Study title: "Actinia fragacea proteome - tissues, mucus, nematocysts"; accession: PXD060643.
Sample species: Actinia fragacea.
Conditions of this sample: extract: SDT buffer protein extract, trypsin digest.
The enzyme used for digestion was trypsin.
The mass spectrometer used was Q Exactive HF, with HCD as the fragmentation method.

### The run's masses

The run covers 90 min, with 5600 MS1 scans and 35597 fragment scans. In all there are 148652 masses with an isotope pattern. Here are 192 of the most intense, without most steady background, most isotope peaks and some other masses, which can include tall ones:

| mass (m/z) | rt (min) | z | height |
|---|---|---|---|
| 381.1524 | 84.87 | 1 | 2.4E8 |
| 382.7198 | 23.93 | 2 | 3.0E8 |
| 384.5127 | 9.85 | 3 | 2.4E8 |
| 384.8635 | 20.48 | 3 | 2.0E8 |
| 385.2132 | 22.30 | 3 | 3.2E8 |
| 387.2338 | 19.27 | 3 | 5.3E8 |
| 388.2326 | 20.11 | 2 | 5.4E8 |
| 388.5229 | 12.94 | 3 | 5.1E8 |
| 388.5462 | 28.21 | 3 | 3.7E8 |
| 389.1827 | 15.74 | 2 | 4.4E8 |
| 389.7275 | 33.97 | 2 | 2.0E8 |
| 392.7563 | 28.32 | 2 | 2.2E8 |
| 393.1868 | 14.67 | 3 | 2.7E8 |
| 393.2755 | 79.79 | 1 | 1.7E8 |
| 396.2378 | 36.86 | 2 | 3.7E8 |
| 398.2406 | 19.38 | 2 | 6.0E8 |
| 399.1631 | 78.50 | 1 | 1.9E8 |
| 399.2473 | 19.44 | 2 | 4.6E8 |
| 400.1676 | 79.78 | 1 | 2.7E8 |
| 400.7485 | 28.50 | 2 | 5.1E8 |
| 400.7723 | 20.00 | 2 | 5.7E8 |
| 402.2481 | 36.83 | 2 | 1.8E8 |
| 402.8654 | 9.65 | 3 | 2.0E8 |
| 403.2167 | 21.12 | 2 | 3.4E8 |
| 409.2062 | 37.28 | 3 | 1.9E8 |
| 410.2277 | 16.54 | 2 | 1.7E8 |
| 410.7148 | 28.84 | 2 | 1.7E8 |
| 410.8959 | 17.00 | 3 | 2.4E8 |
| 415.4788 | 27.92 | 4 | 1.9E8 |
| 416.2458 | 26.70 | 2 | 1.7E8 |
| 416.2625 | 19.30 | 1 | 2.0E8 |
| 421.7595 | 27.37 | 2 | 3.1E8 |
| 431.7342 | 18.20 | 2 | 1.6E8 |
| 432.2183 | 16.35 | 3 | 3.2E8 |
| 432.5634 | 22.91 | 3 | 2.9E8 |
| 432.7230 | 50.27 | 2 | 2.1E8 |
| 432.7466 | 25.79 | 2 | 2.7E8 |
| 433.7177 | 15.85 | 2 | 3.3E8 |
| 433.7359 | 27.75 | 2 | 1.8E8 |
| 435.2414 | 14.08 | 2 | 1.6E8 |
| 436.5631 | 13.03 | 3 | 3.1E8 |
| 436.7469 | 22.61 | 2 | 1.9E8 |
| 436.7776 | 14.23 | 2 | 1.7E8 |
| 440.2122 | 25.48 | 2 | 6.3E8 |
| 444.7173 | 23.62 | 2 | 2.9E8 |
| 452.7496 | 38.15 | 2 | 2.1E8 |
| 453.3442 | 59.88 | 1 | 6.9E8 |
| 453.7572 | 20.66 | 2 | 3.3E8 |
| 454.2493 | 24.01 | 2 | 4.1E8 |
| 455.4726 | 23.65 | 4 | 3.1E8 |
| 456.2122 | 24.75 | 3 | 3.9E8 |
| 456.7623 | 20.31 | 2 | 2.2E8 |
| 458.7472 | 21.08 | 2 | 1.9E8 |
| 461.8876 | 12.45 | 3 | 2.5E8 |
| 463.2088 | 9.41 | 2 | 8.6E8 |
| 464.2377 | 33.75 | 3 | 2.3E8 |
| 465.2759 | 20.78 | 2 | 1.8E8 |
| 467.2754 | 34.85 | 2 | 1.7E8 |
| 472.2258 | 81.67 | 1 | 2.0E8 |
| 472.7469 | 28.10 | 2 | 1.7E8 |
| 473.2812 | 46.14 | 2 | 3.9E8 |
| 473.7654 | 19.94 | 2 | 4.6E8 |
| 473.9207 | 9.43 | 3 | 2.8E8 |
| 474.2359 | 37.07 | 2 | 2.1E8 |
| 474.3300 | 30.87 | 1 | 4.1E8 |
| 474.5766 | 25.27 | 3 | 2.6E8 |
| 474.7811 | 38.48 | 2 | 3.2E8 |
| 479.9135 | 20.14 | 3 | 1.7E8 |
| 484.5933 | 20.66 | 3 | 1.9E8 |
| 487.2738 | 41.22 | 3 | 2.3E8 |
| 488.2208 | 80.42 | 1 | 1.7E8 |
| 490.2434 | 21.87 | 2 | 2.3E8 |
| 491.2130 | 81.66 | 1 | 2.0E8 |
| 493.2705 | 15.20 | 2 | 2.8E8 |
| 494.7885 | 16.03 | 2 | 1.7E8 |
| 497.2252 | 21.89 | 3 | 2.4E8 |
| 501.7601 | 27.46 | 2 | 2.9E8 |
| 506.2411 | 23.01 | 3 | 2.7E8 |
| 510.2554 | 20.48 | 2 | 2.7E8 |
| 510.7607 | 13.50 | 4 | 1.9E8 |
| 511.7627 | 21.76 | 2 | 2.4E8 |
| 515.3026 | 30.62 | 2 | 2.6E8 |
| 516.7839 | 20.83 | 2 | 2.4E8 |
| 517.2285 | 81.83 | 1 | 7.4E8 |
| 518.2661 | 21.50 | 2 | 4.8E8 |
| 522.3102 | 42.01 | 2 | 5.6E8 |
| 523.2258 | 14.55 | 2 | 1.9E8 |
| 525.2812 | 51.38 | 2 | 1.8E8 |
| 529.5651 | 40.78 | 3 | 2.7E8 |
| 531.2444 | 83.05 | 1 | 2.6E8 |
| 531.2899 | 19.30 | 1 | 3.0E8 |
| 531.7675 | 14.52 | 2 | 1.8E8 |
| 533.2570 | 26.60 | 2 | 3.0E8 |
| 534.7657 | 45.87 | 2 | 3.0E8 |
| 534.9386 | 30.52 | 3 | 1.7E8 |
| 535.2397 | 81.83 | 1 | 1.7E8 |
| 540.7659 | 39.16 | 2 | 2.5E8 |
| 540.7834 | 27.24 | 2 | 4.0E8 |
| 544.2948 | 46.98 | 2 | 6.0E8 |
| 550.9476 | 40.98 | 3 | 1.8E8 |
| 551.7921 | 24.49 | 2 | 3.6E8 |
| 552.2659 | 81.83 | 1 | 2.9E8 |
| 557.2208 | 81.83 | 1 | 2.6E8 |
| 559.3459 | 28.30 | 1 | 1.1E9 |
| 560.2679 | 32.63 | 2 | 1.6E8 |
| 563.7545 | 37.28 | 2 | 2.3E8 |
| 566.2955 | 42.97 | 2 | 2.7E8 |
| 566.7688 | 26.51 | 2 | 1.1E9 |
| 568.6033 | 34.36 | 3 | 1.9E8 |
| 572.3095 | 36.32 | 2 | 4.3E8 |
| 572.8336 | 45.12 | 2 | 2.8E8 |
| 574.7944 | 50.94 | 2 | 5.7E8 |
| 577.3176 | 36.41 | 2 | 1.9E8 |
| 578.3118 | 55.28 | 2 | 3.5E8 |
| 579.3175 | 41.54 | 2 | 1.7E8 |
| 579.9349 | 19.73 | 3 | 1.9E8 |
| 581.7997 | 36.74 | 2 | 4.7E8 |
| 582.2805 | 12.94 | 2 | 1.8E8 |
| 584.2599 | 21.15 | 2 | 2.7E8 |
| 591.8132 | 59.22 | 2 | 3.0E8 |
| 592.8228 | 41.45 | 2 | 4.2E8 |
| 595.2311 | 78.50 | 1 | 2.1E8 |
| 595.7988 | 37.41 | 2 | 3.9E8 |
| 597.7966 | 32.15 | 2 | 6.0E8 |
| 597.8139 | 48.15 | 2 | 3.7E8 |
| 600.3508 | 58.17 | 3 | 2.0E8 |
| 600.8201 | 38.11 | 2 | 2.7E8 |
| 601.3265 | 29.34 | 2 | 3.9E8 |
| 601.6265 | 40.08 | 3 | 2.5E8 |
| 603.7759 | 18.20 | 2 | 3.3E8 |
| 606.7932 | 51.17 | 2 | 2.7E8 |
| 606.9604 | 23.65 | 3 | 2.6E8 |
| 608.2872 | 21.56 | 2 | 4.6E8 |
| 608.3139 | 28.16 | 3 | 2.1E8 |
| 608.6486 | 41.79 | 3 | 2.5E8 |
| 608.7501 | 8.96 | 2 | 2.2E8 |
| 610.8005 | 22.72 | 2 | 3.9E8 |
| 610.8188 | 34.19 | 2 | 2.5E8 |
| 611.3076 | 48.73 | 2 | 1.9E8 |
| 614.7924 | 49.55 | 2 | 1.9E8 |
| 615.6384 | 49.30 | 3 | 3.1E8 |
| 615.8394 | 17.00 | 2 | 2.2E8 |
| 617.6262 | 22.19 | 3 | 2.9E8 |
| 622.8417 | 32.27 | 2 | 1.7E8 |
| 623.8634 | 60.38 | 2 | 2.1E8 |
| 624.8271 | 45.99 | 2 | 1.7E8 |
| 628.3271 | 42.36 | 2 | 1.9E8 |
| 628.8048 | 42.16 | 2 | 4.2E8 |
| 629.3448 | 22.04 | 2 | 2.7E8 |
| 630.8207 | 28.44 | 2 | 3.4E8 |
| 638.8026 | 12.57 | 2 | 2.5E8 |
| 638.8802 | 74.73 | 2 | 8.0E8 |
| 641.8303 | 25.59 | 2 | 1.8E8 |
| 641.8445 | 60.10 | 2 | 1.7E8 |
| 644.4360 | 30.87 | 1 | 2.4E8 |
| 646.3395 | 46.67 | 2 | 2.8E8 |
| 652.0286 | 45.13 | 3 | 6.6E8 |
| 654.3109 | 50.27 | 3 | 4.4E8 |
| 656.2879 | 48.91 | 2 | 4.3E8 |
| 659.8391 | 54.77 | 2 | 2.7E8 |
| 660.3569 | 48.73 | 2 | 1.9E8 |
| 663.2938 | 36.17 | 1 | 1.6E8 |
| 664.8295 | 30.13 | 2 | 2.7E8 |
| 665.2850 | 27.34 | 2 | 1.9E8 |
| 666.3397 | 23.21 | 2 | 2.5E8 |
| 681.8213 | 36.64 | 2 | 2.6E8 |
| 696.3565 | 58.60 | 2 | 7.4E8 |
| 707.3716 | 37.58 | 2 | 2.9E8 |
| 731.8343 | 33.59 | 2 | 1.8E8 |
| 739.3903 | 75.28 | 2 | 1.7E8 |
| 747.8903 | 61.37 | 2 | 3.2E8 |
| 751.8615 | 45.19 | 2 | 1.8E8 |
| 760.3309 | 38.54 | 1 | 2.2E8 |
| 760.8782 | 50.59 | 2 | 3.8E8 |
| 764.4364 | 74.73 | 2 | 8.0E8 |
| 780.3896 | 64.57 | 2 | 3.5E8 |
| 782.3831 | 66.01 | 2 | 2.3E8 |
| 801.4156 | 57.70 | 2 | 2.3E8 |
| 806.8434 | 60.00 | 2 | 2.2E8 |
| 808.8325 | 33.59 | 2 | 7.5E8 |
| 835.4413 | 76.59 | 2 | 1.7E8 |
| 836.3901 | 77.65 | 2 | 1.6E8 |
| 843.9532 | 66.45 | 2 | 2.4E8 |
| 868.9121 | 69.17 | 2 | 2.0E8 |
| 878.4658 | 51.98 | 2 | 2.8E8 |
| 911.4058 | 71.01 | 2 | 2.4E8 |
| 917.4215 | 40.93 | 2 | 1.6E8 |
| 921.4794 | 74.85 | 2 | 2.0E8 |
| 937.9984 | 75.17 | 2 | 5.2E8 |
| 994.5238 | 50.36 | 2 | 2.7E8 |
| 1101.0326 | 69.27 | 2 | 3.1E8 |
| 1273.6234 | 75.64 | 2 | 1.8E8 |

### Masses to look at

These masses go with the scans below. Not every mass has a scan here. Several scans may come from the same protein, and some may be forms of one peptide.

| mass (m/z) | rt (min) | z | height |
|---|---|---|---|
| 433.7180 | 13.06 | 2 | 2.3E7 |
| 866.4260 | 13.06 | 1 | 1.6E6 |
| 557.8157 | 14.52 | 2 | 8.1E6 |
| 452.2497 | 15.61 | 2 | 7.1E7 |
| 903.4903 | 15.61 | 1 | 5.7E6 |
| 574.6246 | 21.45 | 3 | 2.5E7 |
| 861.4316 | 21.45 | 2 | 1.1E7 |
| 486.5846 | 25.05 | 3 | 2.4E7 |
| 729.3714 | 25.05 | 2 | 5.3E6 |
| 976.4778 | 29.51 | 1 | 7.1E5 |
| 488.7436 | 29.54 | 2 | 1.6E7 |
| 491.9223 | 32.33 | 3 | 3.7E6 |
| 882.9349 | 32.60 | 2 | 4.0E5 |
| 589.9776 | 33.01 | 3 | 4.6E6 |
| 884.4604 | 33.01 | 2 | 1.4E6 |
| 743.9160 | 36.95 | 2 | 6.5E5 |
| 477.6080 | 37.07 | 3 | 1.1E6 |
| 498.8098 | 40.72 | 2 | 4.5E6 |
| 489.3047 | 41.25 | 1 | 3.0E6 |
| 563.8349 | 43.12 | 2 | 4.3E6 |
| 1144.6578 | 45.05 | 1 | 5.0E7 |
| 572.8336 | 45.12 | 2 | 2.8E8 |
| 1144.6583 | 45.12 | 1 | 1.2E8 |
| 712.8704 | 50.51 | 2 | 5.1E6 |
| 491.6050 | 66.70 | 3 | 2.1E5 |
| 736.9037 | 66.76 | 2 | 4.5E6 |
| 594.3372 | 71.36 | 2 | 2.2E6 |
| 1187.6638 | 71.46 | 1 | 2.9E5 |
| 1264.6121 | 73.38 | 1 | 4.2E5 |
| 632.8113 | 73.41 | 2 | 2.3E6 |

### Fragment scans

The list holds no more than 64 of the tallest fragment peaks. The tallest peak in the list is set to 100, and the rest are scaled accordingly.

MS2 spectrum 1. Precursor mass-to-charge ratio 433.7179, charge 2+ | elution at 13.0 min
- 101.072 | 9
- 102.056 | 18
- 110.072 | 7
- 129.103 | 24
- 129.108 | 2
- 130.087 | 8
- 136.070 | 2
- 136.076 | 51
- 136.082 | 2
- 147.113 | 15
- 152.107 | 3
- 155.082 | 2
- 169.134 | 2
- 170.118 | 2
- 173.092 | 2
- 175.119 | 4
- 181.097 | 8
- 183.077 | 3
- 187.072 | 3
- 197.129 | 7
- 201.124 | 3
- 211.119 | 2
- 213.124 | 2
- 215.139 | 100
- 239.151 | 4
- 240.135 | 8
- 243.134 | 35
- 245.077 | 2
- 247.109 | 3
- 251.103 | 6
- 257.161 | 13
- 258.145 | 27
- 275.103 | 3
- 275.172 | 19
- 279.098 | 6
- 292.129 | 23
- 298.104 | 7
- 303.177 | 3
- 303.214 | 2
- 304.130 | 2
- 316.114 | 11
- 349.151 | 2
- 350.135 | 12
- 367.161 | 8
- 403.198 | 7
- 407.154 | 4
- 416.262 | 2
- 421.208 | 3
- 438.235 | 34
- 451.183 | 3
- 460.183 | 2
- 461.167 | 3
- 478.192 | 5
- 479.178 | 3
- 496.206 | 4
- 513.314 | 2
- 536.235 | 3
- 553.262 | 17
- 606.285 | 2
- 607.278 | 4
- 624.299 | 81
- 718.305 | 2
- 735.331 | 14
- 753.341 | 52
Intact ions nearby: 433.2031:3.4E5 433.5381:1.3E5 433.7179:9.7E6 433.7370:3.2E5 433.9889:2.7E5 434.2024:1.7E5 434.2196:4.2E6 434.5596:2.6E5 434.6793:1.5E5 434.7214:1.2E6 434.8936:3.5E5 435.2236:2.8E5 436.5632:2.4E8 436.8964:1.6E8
Explained peaks:
  147.113 y1
  275.172 y2
  438.235 y3
  553.262 y4
  624.299 y5
  753.341 y6
  243.134 b2
  129.103 y1-H2O
  130.087 y1-NH3
  257.161 y2-H2O
  258.145 y2-NH3
  421.208 y3-NH3
  536.235 y4-NH3
  606.285 y5-H2O
  607.278 y5-NH3
  735.331 y6-H2O
  215.139 a2
  187.072 int. AD
  251.103 int. DY-CO
  279.098 int. DY
  292.129 int. YQ
  298.104 int. EAD-H2O
  316.114 int. EAD
  350.135 int. ADY
  407.154 int. DYQ
  478.192 int. ADYQ
  479.178 int. EADY
  101.072 immonium Q
  102.056 immonium E
  136.076 immonium Y
Sequence: LEADYQK
Estimated confidence: very strong
From: Major antigen-like (LOC116302485, A0A6P8ILG1, Actinia tenebrosa)

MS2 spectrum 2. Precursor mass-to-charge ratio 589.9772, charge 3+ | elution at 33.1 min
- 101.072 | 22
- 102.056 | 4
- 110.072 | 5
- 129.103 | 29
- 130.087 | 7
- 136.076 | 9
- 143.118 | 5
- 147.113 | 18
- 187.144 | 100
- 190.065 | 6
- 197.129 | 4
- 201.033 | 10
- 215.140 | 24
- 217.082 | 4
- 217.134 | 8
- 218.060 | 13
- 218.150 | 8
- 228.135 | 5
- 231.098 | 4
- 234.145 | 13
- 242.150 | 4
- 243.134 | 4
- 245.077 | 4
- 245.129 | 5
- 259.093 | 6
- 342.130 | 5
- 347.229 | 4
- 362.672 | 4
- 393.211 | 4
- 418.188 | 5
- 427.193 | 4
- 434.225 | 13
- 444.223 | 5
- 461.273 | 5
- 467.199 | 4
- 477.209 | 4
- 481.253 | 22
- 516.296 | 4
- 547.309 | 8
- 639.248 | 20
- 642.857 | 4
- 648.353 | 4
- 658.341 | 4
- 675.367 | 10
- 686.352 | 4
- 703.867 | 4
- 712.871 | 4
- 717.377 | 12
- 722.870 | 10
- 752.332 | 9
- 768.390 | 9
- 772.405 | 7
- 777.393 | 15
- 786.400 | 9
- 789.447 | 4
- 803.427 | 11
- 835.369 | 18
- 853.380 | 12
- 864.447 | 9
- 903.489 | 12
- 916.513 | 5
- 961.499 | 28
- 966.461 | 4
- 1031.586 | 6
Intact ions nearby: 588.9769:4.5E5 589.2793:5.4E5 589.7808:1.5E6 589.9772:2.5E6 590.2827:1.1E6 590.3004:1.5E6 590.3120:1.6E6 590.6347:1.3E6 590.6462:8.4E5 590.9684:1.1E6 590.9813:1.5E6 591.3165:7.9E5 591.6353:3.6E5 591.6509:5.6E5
Explained peaks:
  147.113 y1
  234.145 y2
  347.229 y3
  461.273 y4
  789.447 y7
  903.489 y8
  1031.586 y9
  516.296 y9++
  648.353 y11++
  712.871 y12++
  777.393 y13++
  215.140 b2
  129.103 y1-H2O
  130.087 y1-NH3
  703.867 y12-H2O++
  768.390 y13-H2O++
  197.129 b2-H2O
  187.144 a2
  393.211 int. TYK
  102.056 immonium E
  136.076 immonium Y
Sequence: TLEETYKNTNLNLSK
Estimated confidence: very strong
From: Major antigen-like (LOC116302485, A0A6P8ILG1, Actinia tenebrosa)

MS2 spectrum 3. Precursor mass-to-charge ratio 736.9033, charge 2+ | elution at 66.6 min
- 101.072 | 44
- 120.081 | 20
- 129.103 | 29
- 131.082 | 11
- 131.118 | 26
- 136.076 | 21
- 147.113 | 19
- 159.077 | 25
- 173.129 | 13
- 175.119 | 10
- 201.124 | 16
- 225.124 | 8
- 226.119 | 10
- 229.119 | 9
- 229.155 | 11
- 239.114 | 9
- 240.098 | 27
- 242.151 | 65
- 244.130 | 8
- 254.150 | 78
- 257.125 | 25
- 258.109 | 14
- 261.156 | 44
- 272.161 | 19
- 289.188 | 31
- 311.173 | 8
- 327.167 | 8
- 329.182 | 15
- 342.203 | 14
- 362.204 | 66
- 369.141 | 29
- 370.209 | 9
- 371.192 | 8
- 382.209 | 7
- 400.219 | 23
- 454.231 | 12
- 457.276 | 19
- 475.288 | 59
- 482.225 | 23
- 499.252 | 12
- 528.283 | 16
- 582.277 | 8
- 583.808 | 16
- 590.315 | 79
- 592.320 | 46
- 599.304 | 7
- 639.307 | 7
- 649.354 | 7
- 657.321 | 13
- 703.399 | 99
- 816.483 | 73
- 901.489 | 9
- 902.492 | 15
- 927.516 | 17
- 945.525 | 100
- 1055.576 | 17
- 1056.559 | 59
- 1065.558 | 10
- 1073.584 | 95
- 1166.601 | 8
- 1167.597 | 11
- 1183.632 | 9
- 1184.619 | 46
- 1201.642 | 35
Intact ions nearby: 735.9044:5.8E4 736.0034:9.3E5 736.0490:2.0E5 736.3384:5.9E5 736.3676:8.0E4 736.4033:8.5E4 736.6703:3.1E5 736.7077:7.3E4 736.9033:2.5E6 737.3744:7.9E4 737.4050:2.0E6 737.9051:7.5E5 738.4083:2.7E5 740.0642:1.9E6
Explained peaks:
  147.113 y1
  261.156 y2
  362.204 y3
  475.288 y4
  590.315 y5
  703.399 y6
  816.483 y7
  945.525 y8
  1073.584 y9
  1201.642 y10
  159.077 b2
  272.161 b3
  400.219 b4
  528.283 b5
  657.321 b6
  129.103 y1-H2O
  244.130 y2-NH3
  457.276 y4-H2O
  927.516 y8-H2O
  1055.576 y9-H2O
  1056.559 y9-NH3
  1183.632 y10-H2O
  1184.619 y10-NH3
  592.320 y10-H2O++
  649.354 y11-NH3++
  254.150 b3-H2O
  382.209 b4-H2O
  639.307 b6-H2O
  131.082 a2
  173.129 int. SL-CO
  201.124 int. SL
  229.119 int. LD
  240.098 int. QE-H2O
  242.151 int. LQ
  257.125 int. QQ
  258.109 int. QE
  311.173 int. SLQ-H2O
  329.182 int. SLQ
  342.203 int. ILD
  370.209 int. LQQ
  371.192 int. QEI
  499.252 int. LQQE
  101.072 immonium Q
Sequence: ASLQQEILDLTNK
Estimated confidence: very strong
From: Major antigen-like (LOC116302485, A0A6P8ILG1, Actinia tenebrosa)

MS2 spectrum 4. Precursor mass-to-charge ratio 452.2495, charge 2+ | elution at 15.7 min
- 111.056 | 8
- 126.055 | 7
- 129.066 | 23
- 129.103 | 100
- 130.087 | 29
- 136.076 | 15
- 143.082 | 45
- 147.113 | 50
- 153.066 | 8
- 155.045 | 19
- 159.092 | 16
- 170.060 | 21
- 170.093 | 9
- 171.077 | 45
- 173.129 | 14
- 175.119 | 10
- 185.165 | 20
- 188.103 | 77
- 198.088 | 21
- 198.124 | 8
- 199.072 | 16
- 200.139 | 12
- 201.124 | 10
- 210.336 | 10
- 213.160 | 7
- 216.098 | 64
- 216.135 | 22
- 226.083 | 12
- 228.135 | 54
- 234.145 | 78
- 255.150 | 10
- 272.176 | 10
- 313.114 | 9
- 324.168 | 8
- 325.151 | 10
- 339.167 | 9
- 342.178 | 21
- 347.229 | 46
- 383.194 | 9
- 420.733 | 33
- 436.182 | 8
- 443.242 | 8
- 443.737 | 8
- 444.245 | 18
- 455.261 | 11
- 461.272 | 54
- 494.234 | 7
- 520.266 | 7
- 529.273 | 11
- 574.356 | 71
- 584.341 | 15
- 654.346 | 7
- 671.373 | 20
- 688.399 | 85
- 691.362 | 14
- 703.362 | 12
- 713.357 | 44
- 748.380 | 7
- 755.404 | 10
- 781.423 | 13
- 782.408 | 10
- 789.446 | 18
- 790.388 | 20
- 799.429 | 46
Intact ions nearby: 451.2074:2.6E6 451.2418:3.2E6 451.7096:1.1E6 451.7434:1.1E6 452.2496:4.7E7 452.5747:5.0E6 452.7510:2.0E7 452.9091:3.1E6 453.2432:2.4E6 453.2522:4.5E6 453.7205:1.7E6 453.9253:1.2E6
Compared with scan 2, the neutral mass is about 864.43 Da lighter. The peaks in common include scan 2's y1, y2, y3, y4 and y7.
Explained peaks:
  147.113 y1
  234.145 y2
  347.229 y3
  461.272 y4
  574.356 y5
  688.399 y6
  789.446 y7
  216.098 b2
  129.103 y1-H2O
  130.087 y1-NH3
  216.135 y2-H2O
  444.245 y4-NH3
  671.373 y6-NH3
  198.088 b2-H2O
  199.072 b2-NH3
  313.114 b3-NH3
  188.103 a2
  443.242 prec-H2O++
  443.737 prec-NH3++
  173.129 int. LS-CO
  200.139 int. NL-CO
  201.124 int. LS
  228.135 int. NL
  342.178 int. NLN
  455.261 int. NLNL
Sequence: NTNLNLSK
Estimated confidence: very strong
From: Major antigen-like (LOC116302485, A0A6P8ILG1, Actinia tenebrosa)

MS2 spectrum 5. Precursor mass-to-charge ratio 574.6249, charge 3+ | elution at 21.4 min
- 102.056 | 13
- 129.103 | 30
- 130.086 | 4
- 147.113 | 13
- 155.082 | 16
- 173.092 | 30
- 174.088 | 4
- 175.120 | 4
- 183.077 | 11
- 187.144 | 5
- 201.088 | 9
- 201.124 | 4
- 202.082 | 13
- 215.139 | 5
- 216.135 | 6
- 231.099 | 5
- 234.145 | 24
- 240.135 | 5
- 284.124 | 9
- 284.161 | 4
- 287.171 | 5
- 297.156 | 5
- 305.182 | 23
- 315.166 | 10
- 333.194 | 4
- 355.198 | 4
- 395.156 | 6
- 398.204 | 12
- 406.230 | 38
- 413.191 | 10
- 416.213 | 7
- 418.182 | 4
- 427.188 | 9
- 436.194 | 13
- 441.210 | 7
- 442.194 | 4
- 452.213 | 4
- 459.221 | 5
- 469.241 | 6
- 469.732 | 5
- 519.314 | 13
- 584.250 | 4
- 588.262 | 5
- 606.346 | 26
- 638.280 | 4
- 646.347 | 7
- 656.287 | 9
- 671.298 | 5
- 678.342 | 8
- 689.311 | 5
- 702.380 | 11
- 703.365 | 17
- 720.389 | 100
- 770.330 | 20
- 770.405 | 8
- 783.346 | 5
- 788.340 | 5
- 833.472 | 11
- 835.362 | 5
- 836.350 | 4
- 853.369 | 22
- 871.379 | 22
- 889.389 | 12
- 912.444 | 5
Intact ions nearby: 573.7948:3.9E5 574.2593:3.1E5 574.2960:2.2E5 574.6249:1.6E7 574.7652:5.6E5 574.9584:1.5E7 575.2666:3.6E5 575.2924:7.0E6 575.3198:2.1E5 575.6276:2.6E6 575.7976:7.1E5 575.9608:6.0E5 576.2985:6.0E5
Explained peaks:
  147.113 y1
  234.145 y2
  305.182 y3
  406.230 y4
  519.314 y5
  606.346 y6
  720.389 y7
  833.472 y8
  646.347 y12++
  201.088 b2
  788.340 b7
  889.389 b8
  129.103 y1-H2O
  130.086 y1-NH3
  216.135 y2-H2O
  287.171 y3-H2O
  702.380 y7-H2O
  703.365 y7-NH3
  183.077 b2-H2O
  284.124 b3-H2O
  656.287 b6-H2O
  770.330 b7-H2O
  871.379 b8-H2O
  436.194 b8-H2O++
  102.056 a1
  173.092 a2
  174.088 int. NS-CO
  187.144 int. TI-CO
  201.124 int. SL
  202.082 int. NS
  215.139 int. TI
  231.099 int. TE
  297.156 int. INS-H2O
  315.166 int. INS
  416.213 int. TINS
  459.221 int. KDNT
Sequence: EATEKDNTINSLTASK
Estimated confidence: very strong
From: Major antigen-like (LOC116302485, A0A6P8ILG1, Actinia tenebrosa)

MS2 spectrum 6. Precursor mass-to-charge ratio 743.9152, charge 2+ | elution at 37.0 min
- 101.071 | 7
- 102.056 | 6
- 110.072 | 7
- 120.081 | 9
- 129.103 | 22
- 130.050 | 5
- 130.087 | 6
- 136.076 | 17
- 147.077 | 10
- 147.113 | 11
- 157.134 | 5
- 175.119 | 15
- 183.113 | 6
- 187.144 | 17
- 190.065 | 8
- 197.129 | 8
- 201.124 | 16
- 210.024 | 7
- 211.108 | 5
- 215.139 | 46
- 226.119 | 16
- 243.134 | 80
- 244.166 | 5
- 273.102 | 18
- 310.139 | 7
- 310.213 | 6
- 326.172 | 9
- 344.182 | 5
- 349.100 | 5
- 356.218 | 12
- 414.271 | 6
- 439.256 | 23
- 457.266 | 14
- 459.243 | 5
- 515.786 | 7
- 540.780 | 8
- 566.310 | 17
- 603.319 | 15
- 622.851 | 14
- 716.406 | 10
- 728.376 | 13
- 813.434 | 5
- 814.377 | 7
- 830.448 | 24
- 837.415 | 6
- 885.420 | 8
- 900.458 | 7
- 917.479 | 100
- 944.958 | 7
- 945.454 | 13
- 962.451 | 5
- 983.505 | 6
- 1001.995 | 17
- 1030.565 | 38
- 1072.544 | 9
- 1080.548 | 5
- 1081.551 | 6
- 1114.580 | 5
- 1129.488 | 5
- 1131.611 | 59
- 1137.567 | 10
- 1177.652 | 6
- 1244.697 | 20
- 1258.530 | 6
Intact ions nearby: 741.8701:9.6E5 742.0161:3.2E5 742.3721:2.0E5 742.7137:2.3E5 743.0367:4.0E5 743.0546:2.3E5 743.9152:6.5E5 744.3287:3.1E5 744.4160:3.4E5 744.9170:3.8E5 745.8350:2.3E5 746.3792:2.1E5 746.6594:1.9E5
Explained peaks:
  175.119 y1
  603.319 y4
  716.406 y5
  830.448 y6
  917.479 y7
  459.243 y7++
  1030.565 y8
  515.786 y8++
  1131.611 y9
  566.310 y9++
  1244.697 y10
  622.851 y10++
  243.134 b2
  356.218 b3
  457.266 b4
  900.458 y7-NH3
  1114.580 y9-NH3
  439.256 b4-H2O
  215.139 a2
  183.113 int. IS-H2O
  201.124 int. IS
  326.172 int. EIT-H2O
  344.182 int. EIT
  102.056 immonium E
Sequence: LEITISNLNK[Carbamidomethyl]ER
Estimated confidence: moderate
Close rivals: LEITISNLNKE[Carbamidomethyl]R (very weak)
Localization is not certain.
From: Major antigen-like (LOC116302485, A0A6P8ILG1, Actinia tenebrosa), if the peptide is right

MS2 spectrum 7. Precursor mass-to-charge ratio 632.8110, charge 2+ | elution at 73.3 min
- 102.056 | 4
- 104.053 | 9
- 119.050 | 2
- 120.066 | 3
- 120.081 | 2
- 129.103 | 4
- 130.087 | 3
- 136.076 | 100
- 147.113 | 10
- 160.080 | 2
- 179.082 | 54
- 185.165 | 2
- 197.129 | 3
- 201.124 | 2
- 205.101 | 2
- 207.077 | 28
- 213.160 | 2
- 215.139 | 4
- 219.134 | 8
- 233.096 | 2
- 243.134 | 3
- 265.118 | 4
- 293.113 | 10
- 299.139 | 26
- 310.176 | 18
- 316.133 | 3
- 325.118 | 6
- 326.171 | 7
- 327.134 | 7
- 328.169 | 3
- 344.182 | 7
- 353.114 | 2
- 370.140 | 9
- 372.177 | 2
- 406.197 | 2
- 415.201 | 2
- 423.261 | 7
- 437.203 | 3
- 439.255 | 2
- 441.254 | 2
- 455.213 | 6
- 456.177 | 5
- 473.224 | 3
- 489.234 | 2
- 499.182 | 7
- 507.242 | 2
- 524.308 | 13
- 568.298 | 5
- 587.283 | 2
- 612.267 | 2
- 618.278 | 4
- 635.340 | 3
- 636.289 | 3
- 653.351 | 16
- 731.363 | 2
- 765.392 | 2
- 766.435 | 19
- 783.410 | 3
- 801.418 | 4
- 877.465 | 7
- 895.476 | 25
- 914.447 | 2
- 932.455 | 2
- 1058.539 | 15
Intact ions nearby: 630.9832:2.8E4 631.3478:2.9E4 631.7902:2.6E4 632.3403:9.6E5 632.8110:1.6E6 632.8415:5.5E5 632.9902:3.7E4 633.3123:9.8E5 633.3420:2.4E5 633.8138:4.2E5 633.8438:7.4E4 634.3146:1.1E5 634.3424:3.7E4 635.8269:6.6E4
Explained peaks:
  147.113 y1
  310.176 y2
  423.261 y3
  524.308 y4
  653.351 y5
  766.435 y6
  895.476 y7
  1058.539 y8
  207.077 b1
  370.140 b2
  499.182 b3
  612.267 b4
  129.103 y1-H2O
  130.087 y1-NH3
  635.340 y5-H2O
  877.465 y7-H2O
  179.082 a1
  197.129 int. TL-H2O
  215.139 int. TL
  243.134 int. EI
  265.118 int. YE-CO
  293.113 int. YE
  326.171 int. IET-H2O
  344.182 int. IET
  372.177 int. EIE
  406.197 int. YEI
  473.224 int. EIET
  507.242 int. ETLY
  102.056 immonium E
  136.076 immonium Y
Sequence: [Carbamyl]-YYEIETLYK
Estimated confidence: strong
From: Major antigen-like (LOC116302485, A0A6P8ILG1, Actinia tenebrosa)

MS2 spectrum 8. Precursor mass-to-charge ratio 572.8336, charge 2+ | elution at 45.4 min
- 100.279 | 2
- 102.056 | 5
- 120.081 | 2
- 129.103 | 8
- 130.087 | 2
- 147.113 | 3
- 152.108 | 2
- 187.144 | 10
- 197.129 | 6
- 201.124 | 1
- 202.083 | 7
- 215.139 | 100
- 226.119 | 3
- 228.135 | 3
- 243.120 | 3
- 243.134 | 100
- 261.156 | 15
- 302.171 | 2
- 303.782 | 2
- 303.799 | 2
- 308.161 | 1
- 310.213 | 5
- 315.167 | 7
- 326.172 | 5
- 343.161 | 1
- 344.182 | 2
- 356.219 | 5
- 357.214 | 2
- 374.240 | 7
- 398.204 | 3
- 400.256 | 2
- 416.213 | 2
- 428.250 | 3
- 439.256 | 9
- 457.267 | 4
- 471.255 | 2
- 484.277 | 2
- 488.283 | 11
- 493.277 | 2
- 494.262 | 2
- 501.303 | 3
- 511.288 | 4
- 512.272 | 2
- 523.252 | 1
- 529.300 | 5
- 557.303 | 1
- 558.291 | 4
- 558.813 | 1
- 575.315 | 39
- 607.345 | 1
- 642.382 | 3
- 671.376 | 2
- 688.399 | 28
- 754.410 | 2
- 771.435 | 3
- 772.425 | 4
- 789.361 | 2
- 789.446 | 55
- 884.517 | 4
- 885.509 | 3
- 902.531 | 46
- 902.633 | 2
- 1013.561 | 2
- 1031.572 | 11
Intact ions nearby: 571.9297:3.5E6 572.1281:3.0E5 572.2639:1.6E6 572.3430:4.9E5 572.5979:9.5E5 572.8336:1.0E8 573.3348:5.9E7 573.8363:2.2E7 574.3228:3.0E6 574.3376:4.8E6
Explained peaks:
  147.113 y1
  261.156 y2
  374.240 y3
  488.283 y4
  575.315 y5
  688.399 y6
  789.446 y7
  902.531 y8
  1031.572 y9
  243.134 b2
  356.219 b3
  457.267 b4
  884.517 b8
  129.103 y1-H2O
  130.087 y1-NH3
  357.214 y3-NH3
  471.255 y4-NH3
  557.303 y5-H2O
  558.291 y5-NH3
  671.376 y6-NH3
  772.425 y7-NH3
  885.509 y8-NH3
  1013.561 y9-H2O
  439.256 b4-H2O
  215.139 a2
  201.124 int. IS
  202.083 int. SN
  228.135 int. NL
  302.171 int. TIS
  315.167 int. ISN
  326.172 int. EIT-H2O
  344.182 int. EIT
  416.213 int. TISN
  428.250 int. ISNL
  102.056 immonium E
Sequence: LEITISNLNK
Estimated confidence: very strong
From: Major antigen-like (LOC116302485, A0A6P8ILG1, Actinia tenebrosa)

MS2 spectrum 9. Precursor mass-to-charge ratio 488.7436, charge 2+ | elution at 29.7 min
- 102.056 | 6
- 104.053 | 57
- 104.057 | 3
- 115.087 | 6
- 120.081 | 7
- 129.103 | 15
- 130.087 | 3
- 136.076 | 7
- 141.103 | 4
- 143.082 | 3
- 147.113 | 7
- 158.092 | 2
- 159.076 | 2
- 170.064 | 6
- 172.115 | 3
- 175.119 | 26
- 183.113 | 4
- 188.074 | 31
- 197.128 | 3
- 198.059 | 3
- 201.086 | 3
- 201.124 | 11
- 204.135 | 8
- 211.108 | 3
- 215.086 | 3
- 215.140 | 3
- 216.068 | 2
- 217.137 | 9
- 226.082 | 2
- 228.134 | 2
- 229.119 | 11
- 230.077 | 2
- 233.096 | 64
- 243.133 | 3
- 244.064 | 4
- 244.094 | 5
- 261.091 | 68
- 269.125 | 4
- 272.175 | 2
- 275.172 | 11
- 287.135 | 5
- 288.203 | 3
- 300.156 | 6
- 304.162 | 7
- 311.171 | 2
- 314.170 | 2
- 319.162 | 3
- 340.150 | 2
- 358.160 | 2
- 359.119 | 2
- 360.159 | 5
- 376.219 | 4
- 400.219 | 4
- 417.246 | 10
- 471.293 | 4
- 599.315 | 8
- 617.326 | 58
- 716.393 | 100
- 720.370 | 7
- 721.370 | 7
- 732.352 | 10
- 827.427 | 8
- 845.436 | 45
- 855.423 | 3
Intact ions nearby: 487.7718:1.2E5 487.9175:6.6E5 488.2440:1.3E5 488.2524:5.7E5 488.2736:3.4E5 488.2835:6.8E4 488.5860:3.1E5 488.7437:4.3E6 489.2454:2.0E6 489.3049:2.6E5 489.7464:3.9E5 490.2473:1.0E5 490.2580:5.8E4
Explained peaks:
  175.119 y1
  304.162 y2
  417.246 y3
  617.326 y5
  716.393 y6
  845.436 y7
  261.091 b2
  360.159 b3
  158.092 y1-NH3
  287.135 y2-NH3
  400.219 y3-NH3
  599.315 y5-H2O
  827.427 y7-H2O
  233.096 a2
  201.086 int. EA
  201.124 int. EV-CO
  211.108 int. EV-H2O
  215.140 int. LE-CO
  229.119 int. EV
  243.133 int. LE
  300.156 int. VEA
  314.170 int. EAL
  340.150 int. EVE-H2O
  358.160 int. EVE
  102.056 immonium E
  104.053 immonium M
Sequence: MEVEALER
Estimated confidence: strong
From: Major antigen-like (LOC116302485, A0A6P8ILG1, Actinia tenebrosa)

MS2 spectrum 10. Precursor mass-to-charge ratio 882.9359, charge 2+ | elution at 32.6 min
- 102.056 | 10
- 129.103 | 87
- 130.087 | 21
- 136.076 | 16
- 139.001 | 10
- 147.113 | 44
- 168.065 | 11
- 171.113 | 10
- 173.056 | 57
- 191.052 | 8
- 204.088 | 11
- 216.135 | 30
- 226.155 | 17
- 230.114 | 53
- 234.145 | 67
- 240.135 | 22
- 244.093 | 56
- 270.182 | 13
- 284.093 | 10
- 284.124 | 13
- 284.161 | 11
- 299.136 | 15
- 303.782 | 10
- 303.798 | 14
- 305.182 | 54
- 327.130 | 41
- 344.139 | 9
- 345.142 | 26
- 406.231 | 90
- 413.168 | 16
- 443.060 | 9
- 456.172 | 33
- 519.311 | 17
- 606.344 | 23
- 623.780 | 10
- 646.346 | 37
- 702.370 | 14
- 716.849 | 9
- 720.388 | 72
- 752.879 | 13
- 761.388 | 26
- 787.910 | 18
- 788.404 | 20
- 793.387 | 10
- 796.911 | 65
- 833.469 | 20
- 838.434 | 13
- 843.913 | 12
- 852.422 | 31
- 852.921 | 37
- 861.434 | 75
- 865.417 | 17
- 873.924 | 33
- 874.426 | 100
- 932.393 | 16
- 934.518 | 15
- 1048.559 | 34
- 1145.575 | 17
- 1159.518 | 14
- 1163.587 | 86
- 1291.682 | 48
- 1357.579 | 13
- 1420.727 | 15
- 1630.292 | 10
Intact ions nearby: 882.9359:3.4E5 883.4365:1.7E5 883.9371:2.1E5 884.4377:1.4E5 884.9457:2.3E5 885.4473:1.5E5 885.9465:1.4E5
Against scan 5, this peptide measures about 43.00 Da heavier. Shared peaks include that scan's y2, y3, y4, y5, y6, y7, y8 and y12++. Moved by the same mass: scan 5's b2 to 244.093, b8 to 932.393.
Explained peaks:
  147.113 y1
  234.145 y2
  305.182 y3
  406.231 y4
  519.311 y5
  606.344 y6
  720.388 y7
  833.469 y8
  934.518 y9
  1048.559 y10
  1163.587 y11
  1291.682 y12
  646.346 y12++
  1420.727 y13
  761.388 y14++
  796.911 y15++
  173.056 b1
  244.093 b2
  345.142 b3
  932.393 b8
  1159.518 b10
  623.780 b11++
  129.103 y1-H2O
  130.087 y1-NH3
  216.135 y2-H2O
  702.370 y7-H2O
  1145.575 y11-H2O
  752.879 y14-NH3++
  787.910 y15-H2O++
  788.404 y15-NH3++
  327.130 b3-H2O
  456.172 b4-H2O
  873.924 prec-H2O++
  874.426 prec-NH3++
  102.056 immonium E
Sequence: [Carbamyl]-EATEKDNTINSLTASK
Estimated confidence: strong
From: Major antigen-like (LOC116302485, A0A6P8ILG1, Actinia tenebrosa)

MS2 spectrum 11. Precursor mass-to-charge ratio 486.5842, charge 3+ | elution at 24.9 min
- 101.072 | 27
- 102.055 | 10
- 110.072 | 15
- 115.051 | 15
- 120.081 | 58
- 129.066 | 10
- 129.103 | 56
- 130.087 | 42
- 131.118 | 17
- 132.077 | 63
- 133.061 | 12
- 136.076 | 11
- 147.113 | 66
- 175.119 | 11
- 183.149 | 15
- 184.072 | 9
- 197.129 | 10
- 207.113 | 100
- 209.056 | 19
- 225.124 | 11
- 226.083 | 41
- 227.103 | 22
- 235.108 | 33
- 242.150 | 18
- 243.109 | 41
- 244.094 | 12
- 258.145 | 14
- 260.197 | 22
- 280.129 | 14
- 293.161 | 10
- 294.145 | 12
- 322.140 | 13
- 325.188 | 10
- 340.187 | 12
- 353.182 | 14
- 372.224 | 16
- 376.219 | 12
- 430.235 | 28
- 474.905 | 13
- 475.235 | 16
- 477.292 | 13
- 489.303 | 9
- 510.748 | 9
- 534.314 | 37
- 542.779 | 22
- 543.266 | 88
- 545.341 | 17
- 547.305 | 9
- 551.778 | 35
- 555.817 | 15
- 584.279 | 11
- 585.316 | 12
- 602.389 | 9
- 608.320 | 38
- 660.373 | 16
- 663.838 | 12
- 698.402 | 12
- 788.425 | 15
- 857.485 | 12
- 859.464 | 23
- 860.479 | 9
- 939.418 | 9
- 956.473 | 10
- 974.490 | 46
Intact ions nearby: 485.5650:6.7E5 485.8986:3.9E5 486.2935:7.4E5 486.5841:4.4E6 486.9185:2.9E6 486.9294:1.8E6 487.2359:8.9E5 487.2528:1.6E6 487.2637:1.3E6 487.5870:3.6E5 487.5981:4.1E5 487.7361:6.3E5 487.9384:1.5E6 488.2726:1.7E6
Explained peaks:
  147.113 y1
  545.341 y4
  660.373 y5
  788.425 y6
  859.464 y7
  430.235 y7++
  974.490 y8
  551.778 y9++
  608.320 y10++
  243.109 b2
  129.103 y1-H2O
  130.087 y1-NH3
  258.145 y2-H2O
  956.473 y8-H2O
  543.266 y9-NH3++
  663.838 y11-NH3++
  226.083 b2-NH3
  101.072 immonium Q
  102.055 immonium E
Sequence: NQLQDAQDRLEK
Estimated confidence: very strong
From: Major antigen-like (LOC116302485, A0A6P8ILG1, Actinia tenebrosa)

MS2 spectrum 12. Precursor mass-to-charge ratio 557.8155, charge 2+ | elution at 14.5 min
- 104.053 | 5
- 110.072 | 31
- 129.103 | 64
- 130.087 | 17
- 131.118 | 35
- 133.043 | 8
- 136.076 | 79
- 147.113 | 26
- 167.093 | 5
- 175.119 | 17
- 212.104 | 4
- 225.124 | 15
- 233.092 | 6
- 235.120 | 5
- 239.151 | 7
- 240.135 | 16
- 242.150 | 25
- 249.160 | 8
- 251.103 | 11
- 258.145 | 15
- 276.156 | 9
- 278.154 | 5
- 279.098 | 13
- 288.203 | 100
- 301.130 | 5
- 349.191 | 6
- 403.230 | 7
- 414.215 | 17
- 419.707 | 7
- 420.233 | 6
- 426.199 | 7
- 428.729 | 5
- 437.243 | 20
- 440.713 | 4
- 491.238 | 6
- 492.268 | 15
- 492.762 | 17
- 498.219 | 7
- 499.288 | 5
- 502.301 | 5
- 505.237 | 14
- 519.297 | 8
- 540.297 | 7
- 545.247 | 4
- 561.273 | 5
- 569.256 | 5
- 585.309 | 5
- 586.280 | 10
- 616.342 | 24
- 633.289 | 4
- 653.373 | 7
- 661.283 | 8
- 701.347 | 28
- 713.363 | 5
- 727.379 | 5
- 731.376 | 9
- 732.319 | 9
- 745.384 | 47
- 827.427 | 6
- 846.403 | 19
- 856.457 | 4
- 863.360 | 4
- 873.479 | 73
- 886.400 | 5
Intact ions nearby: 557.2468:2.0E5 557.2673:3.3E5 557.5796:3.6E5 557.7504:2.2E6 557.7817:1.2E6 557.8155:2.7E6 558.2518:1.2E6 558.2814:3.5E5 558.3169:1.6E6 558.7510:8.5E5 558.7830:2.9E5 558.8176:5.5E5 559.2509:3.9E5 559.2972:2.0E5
Explained peaks:
  175.119 y1
  288.203 y2
  403.230 y3
  502.301 y4
  616.342 y5
  745.384 y6
  873.479 y7
  437.243 y7++
  242.150 b2
  499.288 b4
  827.427 b7
  414.215 b7++
  727.379 y6-H2O
  856.457 y7-NH3
  428.729 y7-NH3++
  492.268 y8-H2O++
  492.762 y8-NH3++
  225.124 b2-NH3
  240.135 int. KE-H2O
  258.145 int. KE
Sequence: LQKENVDLR
Estimated confidence: very strong
From: Major antigen-like (LOC116302485, A0A6P8ILG1, Actinia tenebrosa)

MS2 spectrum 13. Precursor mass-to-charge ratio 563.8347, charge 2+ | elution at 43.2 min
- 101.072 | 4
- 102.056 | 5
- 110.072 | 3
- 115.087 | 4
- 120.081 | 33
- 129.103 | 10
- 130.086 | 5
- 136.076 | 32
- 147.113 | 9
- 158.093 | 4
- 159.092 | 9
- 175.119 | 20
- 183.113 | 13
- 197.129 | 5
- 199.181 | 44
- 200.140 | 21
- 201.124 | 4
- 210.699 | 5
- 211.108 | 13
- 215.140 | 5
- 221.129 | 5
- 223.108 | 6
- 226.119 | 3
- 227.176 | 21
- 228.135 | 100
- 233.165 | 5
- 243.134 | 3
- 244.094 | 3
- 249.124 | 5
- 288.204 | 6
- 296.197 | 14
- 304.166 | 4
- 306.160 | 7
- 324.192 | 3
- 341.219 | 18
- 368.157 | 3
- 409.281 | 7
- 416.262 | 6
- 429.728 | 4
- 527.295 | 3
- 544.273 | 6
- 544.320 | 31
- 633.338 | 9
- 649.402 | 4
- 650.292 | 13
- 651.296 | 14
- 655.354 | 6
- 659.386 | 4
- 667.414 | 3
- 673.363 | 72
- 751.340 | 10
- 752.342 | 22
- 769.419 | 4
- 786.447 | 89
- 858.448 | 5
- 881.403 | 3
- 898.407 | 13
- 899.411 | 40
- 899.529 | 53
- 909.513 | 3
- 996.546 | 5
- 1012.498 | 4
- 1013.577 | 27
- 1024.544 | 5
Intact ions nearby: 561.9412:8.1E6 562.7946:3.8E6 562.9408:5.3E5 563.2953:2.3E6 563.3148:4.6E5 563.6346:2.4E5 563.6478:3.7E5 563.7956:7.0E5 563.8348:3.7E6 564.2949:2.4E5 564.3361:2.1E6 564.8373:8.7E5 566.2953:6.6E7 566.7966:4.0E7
Explained peaks:
  175.119 y1
  288.204 y2
  416.262 y3
  544.320 y4
  673.363 y5
  786.447 y6
  899.529 y7
  1013.577 y8
  228.135 b2
  341.219 b3
  158.093 y1-NH3
  527.295 y4-NH3
  655.354 y5-H2O
  769.419 y6-NH3
  996.546 y8-NH3
  211.108 b2-NH3
  324.192 b3-NH3
  200.140 a2
  199.181 int. IL-CO
  215.140 int. LE-CO
  227.176 int. IL
  243.134 int. LE
  101.072 immonium Q
  102.056 immonium E
Sequence: INILEQQIR
Estimated confidence: very strong
From: Major antigen-like (LOC116302485, A0A6P8ILG1, Actinia tenebrosa)

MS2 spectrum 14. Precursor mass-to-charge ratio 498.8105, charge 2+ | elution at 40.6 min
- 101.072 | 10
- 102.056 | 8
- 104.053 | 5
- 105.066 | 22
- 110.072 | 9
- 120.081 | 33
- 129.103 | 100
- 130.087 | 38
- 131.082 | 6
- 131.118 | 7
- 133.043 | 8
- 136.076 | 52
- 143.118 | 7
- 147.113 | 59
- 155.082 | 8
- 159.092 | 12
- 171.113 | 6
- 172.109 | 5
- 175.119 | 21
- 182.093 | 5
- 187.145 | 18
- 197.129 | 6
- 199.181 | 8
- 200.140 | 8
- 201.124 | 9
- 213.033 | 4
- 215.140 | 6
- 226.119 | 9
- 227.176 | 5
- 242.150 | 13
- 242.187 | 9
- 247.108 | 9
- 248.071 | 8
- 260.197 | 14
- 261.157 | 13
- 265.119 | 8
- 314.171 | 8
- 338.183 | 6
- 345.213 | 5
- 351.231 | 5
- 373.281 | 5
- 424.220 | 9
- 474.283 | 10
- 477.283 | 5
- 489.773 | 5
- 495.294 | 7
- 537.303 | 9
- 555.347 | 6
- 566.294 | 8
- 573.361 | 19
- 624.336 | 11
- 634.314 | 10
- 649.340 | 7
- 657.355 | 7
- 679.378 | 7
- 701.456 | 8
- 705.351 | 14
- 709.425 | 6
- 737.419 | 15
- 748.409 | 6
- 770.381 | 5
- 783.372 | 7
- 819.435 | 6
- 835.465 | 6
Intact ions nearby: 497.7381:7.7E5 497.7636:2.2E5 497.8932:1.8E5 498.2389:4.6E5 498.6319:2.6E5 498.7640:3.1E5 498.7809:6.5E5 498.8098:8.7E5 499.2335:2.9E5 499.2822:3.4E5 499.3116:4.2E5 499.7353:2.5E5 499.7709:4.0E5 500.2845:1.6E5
Explained peaks:
  147.113 y1
  260.197 y2
  373.281 y3
  573.361 y5
  701.456 y6
  351.231 y6++
  495.294 b5
  624.336 b6
  737.419 b7
  129.103 y1-H2O
  130.087 y1-NH3
  242.187 y2-H2O
  555.347 y5-H2O
  477.283 b5-H2O
  155.082 a2
  709.425 a7
  314.171 int. AEL
  101.072 immonium Q
  102.056 immonium E
Sequence: [Gln->pyro-Glu]-QALKAELLK
Estimated confidence: very strong
From: Major antigen-like (LOC116302485, A0A6P8ILG1, Actinia tenebrosa)

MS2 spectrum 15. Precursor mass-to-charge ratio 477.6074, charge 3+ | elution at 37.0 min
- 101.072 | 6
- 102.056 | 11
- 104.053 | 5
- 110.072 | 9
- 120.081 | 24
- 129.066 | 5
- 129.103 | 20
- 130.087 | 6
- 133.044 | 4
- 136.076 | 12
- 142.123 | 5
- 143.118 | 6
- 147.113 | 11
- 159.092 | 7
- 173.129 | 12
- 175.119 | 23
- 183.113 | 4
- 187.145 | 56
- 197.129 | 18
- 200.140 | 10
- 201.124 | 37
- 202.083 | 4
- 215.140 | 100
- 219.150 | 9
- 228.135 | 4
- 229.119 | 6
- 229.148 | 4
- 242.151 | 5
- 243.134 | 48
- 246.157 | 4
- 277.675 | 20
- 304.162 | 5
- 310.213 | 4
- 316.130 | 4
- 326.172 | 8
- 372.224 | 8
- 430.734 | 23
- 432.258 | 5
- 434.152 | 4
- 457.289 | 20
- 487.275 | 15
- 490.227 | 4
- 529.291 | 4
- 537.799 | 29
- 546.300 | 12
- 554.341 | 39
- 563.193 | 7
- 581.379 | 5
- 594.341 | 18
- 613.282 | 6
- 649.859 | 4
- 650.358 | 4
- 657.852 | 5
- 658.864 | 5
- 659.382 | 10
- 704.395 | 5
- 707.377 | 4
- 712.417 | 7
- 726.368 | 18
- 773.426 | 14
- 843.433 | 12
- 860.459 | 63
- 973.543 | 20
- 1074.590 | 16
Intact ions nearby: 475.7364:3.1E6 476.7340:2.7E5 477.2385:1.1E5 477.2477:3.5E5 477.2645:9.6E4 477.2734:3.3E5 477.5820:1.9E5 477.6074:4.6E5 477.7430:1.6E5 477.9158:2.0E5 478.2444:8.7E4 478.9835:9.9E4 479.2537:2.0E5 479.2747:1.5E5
Explained peaks:
  175.119 y1
  304.162 y2
  432.258 y3
  546.300 y4
  659.382 y5
  773.426 y6
  860.459 y7
  430.734 y7++
  973.543 y8
  487.275 y8++
  1074.590 y9
  537.799 y9++
  594.341 y10++
  658.864 y11++
  243.134 b2
  843.433 y7-NH3
  529.291 y9-NH3++
  649.859 y11-H2O++
  215.140 a2
  173.129 int. IS-CO
  183.113 int. IS-H2O
  200.140 int. NL-CO
  201.124 int. IS
  202.083 int. SN
  228.135 int. NL
  102.056 immonium E
  650.358 y11-H2O++ isotope
Sequence: LEITISNLNKER selected as M+1
Estimated confidence: very strong
From: Major antigen-like (LOC116302485, A0A6P8ILG1, Actinia tenebrosa)

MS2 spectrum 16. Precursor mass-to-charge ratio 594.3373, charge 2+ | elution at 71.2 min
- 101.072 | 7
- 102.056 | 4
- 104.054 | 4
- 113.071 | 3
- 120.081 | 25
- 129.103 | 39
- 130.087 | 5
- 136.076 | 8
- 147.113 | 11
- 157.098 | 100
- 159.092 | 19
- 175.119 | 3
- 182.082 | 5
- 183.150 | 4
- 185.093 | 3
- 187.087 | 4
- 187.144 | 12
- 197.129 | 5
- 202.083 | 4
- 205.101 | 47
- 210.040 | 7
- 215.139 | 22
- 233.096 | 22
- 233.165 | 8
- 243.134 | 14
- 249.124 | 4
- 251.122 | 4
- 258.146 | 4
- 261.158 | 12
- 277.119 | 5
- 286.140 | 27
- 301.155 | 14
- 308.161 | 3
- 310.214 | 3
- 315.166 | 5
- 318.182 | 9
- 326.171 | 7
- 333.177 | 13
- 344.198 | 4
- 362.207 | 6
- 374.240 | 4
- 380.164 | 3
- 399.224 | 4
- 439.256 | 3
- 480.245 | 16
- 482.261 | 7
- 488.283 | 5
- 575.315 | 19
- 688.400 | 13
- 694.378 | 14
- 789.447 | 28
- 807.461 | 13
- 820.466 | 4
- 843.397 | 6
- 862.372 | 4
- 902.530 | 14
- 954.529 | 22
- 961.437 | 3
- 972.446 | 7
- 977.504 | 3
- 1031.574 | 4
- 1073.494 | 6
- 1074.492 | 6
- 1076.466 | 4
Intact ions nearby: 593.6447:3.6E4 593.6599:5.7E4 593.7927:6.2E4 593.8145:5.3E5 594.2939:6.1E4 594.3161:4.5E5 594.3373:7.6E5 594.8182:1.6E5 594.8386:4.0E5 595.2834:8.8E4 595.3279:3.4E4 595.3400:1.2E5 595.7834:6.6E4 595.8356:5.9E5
Against scan 8, this peptide measures about 43.01 Da heavier. Recurring here: scan 8's y2, y3, y4, y5, y6, y7, y8 and y9. Shifted by that mass: scan 8's b2 to 286.140, b3 to 399.224.
Explained peaks:
  147.113 y1
  261.158 y2
  374.240 y3
  488.283 y4
  575.315 y5
  688.400 y6
  789.447 y7
  902.530 y8
  1031.574 y9
  157.098 b1
  286.140 b2
  399.224 b3
  130.087 y1-NH3
  482.261 b4-H2O
  129.103 a1
  258.146 a2
  187.144 int. IT-CO
  197.129 int. IT-H2O
  202.083 int. SN
  215.139 int. IT
  243.134 int. EI
  315.166 int. ISN
  102.056 immonium E
Sequence: [Carbamyl]-LEITISNLNK
Estimated confidence: strong
From: Major antigen-like (LOC116302485, A0A6P8ILG1, Actinia tenebrosa)

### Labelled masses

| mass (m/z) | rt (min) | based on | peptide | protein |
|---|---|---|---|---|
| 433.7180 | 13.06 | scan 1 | LEADYQK | Major antigen-like (A0A6P8ILG1) |
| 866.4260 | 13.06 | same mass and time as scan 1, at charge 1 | LEADYQK | Major antigen-like (A0A6P8ILG1) |
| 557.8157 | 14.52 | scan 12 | LQKENVDLR | Major antigen-like (A0A6P8ILG1) |
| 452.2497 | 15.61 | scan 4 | NTNLNLSK | Major antigen-like (A0A6P8ILG1) |
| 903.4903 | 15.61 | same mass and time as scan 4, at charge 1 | NTNLNLSK | Major antigen-like (A0A6P8ILG1) |
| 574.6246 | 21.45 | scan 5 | EATEKDNTINSLTASK | Major antigen-like (A0A6P8ILG1) |
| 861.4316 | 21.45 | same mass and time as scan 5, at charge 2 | EATEKDNTINSLTASK | Major antigen-like (A0A6P8ILG1) |
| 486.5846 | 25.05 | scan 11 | NQLQDAQDRLEK | Major antigen-like (A0A6P8ILG1) |
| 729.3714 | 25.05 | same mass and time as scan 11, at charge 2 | NQLQDAQDRLEK | Major antigen-like (A0A6P8ILG1) |
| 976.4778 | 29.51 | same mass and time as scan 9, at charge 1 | MEVEALER | Major antigen-like (A0A6P8ILG1) |
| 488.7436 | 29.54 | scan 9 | MEVEALER | Major antigen-like (A0A6P8ILG1) |
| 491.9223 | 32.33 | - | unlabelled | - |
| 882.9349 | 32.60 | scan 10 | [Carbamyl]-EATEKDNTINSLTASK | Major antigen-like (A0A6P8ILG1) |
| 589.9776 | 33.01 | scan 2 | TLEETYKNTNLNLSK | Major antigen-like (A0A6P8ILG1) |
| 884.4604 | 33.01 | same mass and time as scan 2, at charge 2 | TLEETYKNTNLNLSK | Major antigen-like (A0A6P8ILG1) |
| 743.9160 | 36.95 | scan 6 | LEITISNLNK[Carbamidomethyl]ER (uncertain) | Major antigen-like (A0A6P8ILG1), if the peptide is right |
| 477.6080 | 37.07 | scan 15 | LEITISNLNKER selected as M+1 | Major antigen-like (A0A6P8ILG1) |
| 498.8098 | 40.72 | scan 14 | [Gln->pyro-Glu]-QALKAELLK | Major antigen-like (A0A6P8ILG1) |
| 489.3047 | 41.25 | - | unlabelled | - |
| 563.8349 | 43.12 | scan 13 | INILEQQIR | Major antigen-like (A0A6P8ILG1) |
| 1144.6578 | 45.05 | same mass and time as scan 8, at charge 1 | LEITISNLNK | Major antigen-like (A0A6P8ILG1) |
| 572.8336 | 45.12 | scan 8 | LEITISNLNK | Major antigen-like (A0A6P8ILG1) |
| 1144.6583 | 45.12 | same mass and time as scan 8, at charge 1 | LEITISNLNK | Major antigen-like (A0A6P8ILG1) |
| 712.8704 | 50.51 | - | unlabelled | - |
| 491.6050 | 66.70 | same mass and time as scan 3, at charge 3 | ASLQQEILDLTNK | Major antigen-like (A0A6P8ILG1) |
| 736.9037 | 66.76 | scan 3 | ASLQQEILDLTNK | Major antigen-like (A0A6P8ILG1) |
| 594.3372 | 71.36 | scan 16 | [Carbamyl]-LEITISNLNK | Major antigen-like (A0A6P8ILG1) |
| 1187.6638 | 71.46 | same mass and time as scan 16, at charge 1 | [Carbamyl]-LEITISNLNK | Major antigen-like (A0A6P8ILG1) |
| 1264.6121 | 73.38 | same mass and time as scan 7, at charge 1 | [Carbamyl]-YYEIETLYK | Major antigen-like (A0A6P8ILG1) |
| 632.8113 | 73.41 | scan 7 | [Carbamyl]-YYEIETLYK | Major antigen-like (A0A6P8ILG1) |

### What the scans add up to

- Scans 1, 2, 3, 4, 5, 7, 8, 9, 10, 11, 12, 13, 14, 15 and 16: 13 peptides of Major antigen-like (LOC116302485, A0A6P8ILG1, Actinia tenebrosa). These scans cover residues 1190-1216, 1230-1238, 1261-1276, 1301-1309, 1333-1344, 1361-1384, 1413-1425 and 1454-1462 of its 2835 residues. Scan 6 may belong here too.